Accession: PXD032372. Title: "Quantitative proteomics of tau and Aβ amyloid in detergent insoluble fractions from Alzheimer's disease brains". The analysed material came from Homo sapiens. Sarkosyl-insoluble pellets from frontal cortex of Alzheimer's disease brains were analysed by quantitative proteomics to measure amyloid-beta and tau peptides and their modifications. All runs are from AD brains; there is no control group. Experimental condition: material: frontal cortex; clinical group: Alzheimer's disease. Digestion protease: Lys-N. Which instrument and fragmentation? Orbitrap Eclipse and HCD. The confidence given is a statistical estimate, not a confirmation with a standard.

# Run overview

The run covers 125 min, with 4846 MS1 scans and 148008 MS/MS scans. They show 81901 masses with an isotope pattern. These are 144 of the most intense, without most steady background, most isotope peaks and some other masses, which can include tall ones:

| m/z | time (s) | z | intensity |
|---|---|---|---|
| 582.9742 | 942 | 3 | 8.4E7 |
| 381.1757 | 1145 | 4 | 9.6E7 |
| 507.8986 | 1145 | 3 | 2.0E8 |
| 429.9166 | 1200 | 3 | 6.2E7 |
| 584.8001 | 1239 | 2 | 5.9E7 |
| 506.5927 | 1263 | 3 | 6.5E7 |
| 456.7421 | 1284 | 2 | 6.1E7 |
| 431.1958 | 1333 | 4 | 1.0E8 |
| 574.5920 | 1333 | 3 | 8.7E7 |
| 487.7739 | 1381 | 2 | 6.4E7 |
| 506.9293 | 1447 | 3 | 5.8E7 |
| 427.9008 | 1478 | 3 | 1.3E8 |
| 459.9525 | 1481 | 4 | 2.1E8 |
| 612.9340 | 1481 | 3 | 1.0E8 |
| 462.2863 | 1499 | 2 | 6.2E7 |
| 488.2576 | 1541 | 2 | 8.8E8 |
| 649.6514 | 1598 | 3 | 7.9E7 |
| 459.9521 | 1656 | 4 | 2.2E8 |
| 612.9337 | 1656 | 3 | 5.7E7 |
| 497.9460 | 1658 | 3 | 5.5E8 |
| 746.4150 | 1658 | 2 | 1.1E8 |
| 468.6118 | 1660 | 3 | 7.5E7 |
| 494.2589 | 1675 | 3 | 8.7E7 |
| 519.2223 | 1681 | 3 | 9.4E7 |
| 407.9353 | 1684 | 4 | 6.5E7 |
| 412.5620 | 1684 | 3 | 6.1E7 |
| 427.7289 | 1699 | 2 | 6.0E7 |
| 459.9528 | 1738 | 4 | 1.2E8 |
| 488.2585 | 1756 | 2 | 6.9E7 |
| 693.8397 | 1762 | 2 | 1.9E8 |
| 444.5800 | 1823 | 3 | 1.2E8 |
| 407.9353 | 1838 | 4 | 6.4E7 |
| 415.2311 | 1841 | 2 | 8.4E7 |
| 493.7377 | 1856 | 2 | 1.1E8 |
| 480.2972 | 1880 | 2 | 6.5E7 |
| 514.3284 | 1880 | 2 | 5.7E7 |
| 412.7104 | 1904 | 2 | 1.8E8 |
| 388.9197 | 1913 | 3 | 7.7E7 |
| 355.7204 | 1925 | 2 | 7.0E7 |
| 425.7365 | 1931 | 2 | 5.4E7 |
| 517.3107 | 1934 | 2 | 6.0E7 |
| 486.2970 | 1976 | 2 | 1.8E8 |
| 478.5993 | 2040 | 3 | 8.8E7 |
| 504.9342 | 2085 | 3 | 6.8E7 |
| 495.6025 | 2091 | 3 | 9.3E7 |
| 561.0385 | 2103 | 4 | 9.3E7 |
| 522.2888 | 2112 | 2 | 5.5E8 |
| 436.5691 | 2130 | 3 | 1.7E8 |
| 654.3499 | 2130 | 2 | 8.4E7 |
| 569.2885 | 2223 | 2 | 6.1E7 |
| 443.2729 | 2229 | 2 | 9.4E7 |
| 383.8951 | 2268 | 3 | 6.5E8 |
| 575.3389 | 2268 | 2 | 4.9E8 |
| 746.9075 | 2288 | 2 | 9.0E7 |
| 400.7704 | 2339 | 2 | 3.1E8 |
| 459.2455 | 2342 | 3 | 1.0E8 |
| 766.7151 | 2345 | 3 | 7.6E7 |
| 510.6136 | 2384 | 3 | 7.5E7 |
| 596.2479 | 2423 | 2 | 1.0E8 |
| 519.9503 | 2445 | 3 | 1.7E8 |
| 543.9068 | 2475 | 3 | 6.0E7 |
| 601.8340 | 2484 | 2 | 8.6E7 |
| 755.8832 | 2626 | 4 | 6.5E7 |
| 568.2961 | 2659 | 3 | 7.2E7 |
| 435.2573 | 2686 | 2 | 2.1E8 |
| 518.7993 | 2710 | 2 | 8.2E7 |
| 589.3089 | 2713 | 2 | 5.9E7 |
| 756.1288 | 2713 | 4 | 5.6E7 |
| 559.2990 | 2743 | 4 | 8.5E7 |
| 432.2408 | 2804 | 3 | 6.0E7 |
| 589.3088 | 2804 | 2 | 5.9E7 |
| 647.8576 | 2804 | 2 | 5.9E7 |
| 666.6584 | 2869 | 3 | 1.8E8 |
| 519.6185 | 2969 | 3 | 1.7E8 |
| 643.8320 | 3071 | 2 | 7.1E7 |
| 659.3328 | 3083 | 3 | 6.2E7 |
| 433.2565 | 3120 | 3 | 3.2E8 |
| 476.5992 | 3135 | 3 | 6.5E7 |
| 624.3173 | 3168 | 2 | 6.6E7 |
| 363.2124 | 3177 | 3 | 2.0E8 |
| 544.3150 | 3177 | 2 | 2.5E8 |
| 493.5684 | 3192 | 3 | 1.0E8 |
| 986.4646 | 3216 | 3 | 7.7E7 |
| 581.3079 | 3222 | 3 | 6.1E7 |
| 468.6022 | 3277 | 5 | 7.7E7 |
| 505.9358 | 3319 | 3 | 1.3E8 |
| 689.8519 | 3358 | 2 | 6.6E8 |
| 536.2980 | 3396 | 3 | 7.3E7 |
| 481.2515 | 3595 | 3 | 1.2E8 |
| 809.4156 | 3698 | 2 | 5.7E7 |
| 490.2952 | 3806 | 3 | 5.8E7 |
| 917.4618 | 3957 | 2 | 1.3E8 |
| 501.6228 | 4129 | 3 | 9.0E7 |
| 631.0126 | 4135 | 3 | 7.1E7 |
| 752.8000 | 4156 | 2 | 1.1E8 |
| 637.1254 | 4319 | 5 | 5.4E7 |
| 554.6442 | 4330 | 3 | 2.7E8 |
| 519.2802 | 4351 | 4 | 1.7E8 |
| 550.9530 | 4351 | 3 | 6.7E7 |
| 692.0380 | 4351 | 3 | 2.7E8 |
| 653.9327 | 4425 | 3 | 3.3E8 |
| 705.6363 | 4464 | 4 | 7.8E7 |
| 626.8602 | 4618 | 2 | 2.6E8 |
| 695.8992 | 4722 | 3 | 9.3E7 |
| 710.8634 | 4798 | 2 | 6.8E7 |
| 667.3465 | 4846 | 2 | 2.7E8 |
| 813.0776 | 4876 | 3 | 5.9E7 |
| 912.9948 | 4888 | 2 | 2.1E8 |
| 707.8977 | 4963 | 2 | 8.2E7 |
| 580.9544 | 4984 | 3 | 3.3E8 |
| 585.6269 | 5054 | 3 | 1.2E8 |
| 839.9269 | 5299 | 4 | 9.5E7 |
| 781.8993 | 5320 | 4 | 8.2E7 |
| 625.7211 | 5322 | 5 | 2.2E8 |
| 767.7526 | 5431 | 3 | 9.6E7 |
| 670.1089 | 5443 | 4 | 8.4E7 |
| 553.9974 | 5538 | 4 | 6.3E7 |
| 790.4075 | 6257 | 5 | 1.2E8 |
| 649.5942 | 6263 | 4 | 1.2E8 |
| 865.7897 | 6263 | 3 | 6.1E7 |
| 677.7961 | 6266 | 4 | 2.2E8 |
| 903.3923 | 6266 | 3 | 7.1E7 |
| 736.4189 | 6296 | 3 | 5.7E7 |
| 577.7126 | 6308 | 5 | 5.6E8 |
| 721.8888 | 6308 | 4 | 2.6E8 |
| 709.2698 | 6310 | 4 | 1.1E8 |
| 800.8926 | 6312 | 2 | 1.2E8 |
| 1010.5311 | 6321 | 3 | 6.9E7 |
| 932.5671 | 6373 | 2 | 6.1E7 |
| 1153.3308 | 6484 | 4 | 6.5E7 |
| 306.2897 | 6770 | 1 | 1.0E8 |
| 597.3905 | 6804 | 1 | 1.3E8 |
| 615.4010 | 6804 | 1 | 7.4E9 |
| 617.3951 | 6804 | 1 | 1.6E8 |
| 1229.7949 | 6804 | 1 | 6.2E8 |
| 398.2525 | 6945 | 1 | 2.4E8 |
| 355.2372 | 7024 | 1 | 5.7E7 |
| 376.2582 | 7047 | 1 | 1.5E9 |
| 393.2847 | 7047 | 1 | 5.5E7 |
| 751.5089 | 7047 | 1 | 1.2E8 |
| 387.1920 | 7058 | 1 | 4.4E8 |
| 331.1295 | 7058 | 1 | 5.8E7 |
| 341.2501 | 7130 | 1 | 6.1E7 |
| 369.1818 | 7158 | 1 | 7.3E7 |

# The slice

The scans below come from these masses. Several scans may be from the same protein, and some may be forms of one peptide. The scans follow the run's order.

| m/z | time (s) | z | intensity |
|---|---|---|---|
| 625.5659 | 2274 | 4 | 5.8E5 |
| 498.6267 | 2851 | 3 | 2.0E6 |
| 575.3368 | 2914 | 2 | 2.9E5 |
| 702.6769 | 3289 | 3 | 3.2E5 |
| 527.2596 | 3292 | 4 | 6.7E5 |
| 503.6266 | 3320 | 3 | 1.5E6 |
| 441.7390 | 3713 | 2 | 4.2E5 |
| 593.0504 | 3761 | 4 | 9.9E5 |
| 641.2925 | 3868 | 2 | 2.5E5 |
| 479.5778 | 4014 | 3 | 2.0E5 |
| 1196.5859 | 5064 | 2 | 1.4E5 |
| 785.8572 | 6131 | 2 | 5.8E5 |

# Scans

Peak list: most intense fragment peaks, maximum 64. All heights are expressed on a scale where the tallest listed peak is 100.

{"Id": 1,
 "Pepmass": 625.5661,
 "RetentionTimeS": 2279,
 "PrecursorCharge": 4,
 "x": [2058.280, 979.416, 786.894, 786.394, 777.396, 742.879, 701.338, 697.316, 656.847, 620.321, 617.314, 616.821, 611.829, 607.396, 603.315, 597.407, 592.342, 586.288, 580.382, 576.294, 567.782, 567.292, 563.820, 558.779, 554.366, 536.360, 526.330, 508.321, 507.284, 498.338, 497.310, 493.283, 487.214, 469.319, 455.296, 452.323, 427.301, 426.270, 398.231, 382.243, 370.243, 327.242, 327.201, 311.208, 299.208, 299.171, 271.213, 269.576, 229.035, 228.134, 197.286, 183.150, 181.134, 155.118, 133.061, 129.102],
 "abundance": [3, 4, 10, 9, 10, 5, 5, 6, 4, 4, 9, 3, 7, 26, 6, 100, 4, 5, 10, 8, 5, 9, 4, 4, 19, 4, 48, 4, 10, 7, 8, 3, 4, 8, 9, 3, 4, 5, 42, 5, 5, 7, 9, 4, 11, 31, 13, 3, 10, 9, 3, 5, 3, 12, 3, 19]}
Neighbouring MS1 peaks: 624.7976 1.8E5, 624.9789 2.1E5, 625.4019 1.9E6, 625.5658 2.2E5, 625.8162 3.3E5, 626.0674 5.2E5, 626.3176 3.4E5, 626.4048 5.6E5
Ions assigned:
701.34: y6
507.28: b9(2+)
563.82: b10(2+) +L
592.34: b11(2+) +G
656.85: b12(2+) +E
742.88: b14(2+) +GD
786.39: b15(2+) +S
777.40: b15-H2O(2+)
786.89: b15(2+) isotope
First choice: KIEPHHTAVLGEGDSVQVENKDP (confidence 90%)
Source protein: Pirin (PIR, O00625)

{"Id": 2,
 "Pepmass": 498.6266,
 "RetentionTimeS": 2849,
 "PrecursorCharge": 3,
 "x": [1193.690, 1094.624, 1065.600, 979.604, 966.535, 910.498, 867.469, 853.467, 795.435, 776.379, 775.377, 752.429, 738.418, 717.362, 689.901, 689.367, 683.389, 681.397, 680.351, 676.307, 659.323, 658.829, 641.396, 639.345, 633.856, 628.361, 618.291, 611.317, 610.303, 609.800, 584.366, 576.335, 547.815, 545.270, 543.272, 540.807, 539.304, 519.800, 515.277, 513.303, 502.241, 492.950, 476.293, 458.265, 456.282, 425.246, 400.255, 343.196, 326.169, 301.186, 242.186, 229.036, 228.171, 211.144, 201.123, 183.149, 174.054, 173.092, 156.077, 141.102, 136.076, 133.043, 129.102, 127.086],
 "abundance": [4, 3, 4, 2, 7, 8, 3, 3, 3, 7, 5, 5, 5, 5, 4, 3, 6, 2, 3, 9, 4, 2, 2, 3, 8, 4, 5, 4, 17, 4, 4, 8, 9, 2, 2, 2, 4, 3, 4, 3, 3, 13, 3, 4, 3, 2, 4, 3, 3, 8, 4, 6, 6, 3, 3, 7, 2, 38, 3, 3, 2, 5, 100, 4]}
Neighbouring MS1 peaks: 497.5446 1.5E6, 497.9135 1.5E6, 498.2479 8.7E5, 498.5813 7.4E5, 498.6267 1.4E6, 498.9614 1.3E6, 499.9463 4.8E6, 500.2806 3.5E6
Ions assigned:
173.09: y2 +GP
301.19: y3 +K
400.26: y4 +V
515.28: y5 +D
628.36: y6 +I
853.47: y8 +PQ
910.50: y9 +G
519.80: y10(2+) +K
576.34: y11(2+) +L
633.86: y12(2+) +D
683.39: y13(2+) +V
228.17: b2 +KV
343.20: b3 +D
456.28: b4 +L
584.37: b5 +K
641.40: b6 +G
979.60: b9 +PQI
1094.62: b10 +D
547.82: b10(2+)
1193.69: b11 +V
689.90: b13(2+) +KG
738.42: y7-H2O
211.14: b2-NH3
326.17: b3-NH3
425.25: b8-NH3(2+)
539.30: b10-NH3(2+)
681.40: b13-NH3(2+)
492.95: p-NH3(3+)
First choice: KVDLKGPQIDVKGP (confidence 99%)
Source protein: Protein AHNAK2 (AHNAK2, Q8IVF2)

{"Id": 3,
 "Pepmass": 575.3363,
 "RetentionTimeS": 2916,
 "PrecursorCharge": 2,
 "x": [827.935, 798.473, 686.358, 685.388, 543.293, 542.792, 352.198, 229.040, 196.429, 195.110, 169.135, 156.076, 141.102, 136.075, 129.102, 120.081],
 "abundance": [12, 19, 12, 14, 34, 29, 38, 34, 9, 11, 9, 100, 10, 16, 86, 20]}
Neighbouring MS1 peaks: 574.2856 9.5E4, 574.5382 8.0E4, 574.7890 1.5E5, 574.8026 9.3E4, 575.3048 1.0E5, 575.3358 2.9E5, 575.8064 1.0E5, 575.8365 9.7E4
Ions assigned:
156.08: y1 +H
352.20: y3 +PV
685.39: b6
798.47: b7 +I
First choice: KLENSIIPVH (confidence 90%)
Source protein: Exocyst complex component 7 (EXOC7, Q9UPT5)

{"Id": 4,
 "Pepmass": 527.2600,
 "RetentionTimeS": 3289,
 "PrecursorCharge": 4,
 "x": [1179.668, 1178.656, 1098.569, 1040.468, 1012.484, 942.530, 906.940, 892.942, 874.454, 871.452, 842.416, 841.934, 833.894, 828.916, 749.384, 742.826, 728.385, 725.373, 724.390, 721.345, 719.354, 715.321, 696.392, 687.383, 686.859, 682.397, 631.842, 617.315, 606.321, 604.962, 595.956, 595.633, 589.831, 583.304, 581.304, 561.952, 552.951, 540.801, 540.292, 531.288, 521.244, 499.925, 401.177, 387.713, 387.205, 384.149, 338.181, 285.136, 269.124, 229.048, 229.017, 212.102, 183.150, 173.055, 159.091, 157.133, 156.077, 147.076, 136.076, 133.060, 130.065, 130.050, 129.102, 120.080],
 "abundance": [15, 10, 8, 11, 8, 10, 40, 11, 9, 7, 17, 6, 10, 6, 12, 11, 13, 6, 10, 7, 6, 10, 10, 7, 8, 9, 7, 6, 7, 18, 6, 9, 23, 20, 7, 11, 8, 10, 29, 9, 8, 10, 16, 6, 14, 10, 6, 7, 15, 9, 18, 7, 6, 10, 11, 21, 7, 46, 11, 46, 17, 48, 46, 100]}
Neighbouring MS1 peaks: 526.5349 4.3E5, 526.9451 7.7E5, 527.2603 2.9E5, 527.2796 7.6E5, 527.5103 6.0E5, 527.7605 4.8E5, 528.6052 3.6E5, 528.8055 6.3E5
Ions assigned:
147.08: y1 +Q
387.21: b6(2+)
1098.57: b9 +PLD
749.38: b12(2+) +NRE
499.93: b12(3+)
842.42: b13(2+) +W
561.95: b13(3+)
906.94: b14(2+) +E
604.96: b14(3+)
130.05: y1-NH3
833.89: b13-NH3(2+)
120.08: imm F
159.09: imm W
First choice: KTRQVC(cam)PLDNREWEFQ (confidence 90%)
Source protein: E3 ubiquitin-protein ligase RBX1 (RBX1, P62877)

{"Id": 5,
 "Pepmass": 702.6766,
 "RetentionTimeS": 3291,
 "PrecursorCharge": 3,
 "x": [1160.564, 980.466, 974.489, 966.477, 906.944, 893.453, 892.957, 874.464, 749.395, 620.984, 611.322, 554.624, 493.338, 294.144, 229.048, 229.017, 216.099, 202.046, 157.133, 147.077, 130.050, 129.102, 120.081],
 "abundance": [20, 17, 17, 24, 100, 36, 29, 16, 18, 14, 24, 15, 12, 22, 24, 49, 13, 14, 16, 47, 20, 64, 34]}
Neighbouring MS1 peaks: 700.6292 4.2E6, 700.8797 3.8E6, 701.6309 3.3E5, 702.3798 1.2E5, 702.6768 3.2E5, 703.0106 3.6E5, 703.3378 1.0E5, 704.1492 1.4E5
The same neutral mass as scan 4, at another charge and at about the same time. Recurring here: scan 4's b12(2+), b14(2+) and y1.
Ions assigned:
147.08: y1 +Q
294.14: y2 +F
749.40: b12(2+)
906.94: b14(2+) +WE
980.47: b15(2+) +F
130.05: y1-NH3
120.08: imm F
First choice: KTRQVC(cam)PLDNREWEFQ (confidence 60%)
Source protein: E3 ubiquitin-protein ligase RBX1 (RBX1, P62877), if the peptide is right

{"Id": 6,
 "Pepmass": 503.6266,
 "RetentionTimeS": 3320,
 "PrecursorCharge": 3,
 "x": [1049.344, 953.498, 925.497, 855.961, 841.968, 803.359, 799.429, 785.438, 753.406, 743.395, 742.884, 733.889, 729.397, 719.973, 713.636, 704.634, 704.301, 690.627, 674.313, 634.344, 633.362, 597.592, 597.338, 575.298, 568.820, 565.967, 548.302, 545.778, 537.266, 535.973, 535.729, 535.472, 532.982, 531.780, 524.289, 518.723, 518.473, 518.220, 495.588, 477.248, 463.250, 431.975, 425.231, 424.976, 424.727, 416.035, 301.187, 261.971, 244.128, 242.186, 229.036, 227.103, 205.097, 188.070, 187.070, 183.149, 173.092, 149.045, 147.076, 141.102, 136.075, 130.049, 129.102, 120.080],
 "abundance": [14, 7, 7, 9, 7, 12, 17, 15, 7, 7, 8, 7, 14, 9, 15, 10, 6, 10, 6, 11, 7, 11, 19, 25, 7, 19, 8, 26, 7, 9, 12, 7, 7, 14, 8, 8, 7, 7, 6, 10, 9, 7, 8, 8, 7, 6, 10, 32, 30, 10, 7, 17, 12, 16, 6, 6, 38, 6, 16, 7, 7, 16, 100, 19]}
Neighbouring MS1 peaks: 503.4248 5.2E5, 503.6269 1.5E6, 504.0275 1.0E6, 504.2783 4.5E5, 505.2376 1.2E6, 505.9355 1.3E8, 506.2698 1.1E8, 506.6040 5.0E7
Ions assigned:
173.09: y2 +GP
301.19: y3 +K
925.50: y9
463.25: y9(2+)
548.30: b10(2+)
753.41: y7-H2O
First choice: KVDLKGPEIDIKGP (confidence 90%)
Source protein: Protein AHNAK2 (AHNAK2, Q8IVF2)

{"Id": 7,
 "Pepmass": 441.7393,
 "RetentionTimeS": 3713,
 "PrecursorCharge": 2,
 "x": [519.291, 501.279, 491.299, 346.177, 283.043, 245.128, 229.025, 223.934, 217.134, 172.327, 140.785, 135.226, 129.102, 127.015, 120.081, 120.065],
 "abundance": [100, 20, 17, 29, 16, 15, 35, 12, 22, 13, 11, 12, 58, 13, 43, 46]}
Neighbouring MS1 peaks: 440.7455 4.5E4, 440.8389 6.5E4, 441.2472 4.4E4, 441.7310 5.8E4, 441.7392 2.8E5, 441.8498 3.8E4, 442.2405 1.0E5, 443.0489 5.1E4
Ions assigned:
120.07: y1 +T
519.29: b5
346.18: y3-H2O
501.28: b5-H2O
491.30: a5
217.13: PF-CO internal
245.13: PF internal
120.08: imm F
First choice: KFGSVPFT (confidence 80%)
Source protein: Exocyst complex component 7 (EXOC7, Q9UPT5), if the peptide is right

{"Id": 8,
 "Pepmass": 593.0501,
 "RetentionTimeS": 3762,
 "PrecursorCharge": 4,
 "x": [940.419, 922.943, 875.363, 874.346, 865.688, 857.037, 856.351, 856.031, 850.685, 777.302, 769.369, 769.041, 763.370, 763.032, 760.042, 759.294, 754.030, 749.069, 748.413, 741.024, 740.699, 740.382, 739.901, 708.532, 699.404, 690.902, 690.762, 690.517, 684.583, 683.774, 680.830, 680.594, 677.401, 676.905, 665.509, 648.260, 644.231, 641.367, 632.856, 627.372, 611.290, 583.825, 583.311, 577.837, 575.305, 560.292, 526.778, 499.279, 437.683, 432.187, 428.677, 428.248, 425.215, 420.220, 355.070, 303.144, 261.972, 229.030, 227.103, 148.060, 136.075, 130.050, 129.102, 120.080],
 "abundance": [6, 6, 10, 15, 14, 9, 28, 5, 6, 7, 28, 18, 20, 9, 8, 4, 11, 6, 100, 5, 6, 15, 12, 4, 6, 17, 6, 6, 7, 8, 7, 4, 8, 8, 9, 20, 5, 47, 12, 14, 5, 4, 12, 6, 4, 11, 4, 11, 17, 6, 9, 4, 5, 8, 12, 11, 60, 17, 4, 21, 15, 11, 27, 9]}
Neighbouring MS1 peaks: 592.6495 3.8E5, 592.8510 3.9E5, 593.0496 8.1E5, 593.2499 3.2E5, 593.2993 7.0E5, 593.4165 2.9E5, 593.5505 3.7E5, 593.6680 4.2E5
Ions assigned:
303.14: y2 +HF
432.19: y3 +E
648.26: y5 +TD
777.30: y6 +E
874.35: y7 +P
437.68: y7(2+)
641.37: b11(2+)
690.90: b12(2+) +V
748.41: b13(2+) +D
499.28: b13(3+)
759.29: y6-H2O
856.35: y7-H2O
428.68: y7-H2O(2+)
526.78: b9-NH3(2+)
583.31: b10-NH3(2+)
632.86: b11-NH3(2+)
739.90: b13-NH3(2+)
227.10: PE internal
120.08: imm F
First choice: KAREDEARLLVVDPETDEHF (confidence 90%)
Source protein: Na(+)/H(+) exchange regulatory cofactor NHE-RF2 (NHERF2, Q15599)

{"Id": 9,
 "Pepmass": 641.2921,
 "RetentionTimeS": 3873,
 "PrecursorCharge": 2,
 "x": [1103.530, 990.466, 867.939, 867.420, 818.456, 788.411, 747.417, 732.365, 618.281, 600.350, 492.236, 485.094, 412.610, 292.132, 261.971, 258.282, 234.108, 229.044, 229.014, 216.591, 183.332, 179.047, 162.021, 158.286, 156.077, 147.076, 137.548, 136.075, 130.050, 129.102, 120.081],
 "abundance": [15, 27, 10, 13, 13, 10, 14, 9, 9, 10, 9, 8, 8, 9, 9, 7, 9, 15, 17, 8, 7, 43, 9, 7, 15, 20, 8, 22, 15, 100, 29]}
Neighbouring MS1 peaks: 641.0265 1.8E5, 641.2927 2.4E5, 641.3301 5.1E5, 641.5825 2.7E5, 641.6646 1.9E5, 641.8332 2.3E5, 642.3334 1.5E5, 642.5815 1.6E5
Ions assigned:
179.05: y1 +C(cam)
292.13: y2 +L
732.37: b7
1103.53: b10 +EEL
120.08: imm F
First choice: KGFNDGLEELC(cam) (confidence 90%)
Source protein: Exocyst complex component 7 (EXOC7, Q9UPT5)

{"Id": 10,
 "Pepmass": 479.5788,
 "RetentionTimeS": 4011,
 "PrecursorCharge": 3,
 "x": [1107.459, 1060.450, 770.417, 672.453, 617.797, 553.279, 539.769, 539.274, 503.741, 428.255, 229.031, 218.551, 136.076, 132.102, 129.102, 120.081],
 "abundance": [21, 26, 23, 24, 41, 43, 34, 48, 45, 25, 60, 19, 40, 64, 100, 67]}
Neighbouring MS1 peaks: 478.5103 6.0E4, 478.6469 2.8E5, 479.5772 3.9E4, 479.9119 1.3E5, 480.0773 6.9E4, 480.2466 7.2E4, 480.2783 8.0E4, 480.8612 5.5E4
Ions assigned:
132.10: y1 +L
428.26: b4
503.74: b8(2+)
553.28: b9(2+) +V
617.80: b10(2+) +E
120.08: imm F
First choice: KGELC(cam)RDFVEAL (confidence 90%)
Source protein: Probable D-lactate dehydrogenase, mitochondrial (LDHD, Q86WU2)

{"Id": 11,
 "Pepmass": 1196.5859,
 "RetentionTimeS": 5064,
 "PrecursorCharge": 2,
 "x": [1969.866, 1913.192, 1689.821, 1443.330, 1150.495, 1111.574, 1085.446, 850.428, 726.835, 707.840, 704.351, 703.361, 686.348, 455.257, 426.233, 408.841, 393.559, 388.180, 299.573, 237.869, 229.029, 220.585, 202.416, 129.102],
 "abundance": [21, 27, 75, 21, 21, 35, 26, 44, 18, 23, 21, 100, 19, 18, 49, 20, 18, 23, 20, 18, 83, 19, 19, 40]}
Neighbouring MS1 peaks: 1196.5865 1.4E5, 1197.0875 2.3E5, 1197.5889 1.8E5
Ions assigned:
703.36: y7
850.43: y8 +F
455.26: b4
1111.57: b10
707.84: b13(2+) +SDT
1689.82: b15 +QF
388.18: y4-H2O
686.35: y7-NH3
426.23: PSLQ internal
First choice: KTPQGPPEIYSDTQFPSLQSTA (confidence 60%)
Source protein: Protein CDV3 homolog (CDV3, Q9UKY7), if the peptide is right

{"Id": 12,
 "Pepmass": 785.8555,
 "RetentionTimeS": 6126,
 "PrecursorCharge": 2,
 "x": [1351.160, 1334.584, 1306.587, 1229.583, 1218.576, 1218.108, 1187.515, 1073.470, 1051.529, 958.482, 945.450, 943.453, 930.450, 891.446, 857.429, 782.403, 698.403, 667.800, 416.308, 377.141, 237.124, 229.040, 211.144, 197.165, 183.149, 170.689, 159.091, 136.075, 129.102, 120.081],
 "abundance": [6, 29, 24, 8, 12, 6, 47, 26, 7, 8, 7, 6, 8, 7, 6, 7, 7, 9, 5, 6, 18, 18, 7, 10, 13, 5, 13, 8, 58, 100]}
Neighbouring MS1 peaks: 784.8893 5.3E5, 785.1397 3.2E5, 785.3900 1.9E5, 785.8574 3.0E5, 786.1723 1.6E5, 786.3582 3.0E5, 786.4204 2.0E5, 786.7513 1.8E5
Ions assigned:
237.12: y2 +FA
1073.47: b9
1187.52: b10 +N
1334.58: b11 +F
667.80: b11(2+)
1306.59: a11
120.08: imm F
First choice: (ac)-AETEERSLDNFFA (confidence 30%)
Source protein: Protein CDV3 homolog (CDV3, Q9UKY7), if the peptide is right

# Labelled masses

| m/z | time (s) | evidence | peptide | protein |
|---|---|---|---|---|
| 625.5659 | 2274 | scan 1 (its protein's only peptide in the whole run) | KIEPHHTAVLGEGDSVQVENKDP | PIR (rests on one peptide) |
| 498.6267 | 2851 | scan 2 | KVDLKGPQIDVKGP | AHNAK2 |
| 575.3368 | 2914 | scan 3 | KLENSIIPVH | EXOC7 |
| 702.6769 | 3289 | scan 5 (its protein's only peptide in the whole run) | KTRQVC(cam)PLDNREWEFQ (uncertain) | RBX1, if the peptide is right (rests on one peptide) |
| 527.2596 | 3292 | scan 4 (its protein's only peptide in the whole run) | KTRQVC(cam)PLDNREWEFQ | RBX1 (rests on one peptide) |
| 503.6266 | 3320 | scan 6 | KVDLKGPEIDIKGP | AHNAK2 |
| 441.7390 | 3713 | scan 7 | KFGSVPFT (uncertain) | EXOC7, if the peptide is right |
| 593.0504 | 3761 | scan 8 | KAREDEARLLVVDPETDEHF | NHERF2 |
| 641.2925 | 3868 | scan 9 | KGFNDGLEELC(cam) | EXOC7 |
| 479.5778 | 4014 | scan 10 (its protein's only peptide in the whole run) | KGELC(cam)RDFVEAL | LDHD (rests on one peptide) |
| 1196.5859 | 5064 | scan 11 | KTPQGPPEIYSDTQFPSLQSTA (uncertain) | CDV3, if the peptide is right |
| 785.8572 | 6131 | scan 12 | (ac)-AETEERSLDNFFA (only a guess) | CDV3, if the peptide is right |

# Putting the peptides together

- Scans 2 and 6: 2 peptides of Protein AHNAK2 (AHNAK2, Q8IVF2). These scans cover residues 928-941 and 1423-1436 of its 5795 residues.
- Scans 3 and 9: 2 peptides of Exocyst complex component 7 (EXOC7, Q9UPT5). These scans cover residues 55-64 and 657-667 of its 735 residues. Scan 7 may belong here too.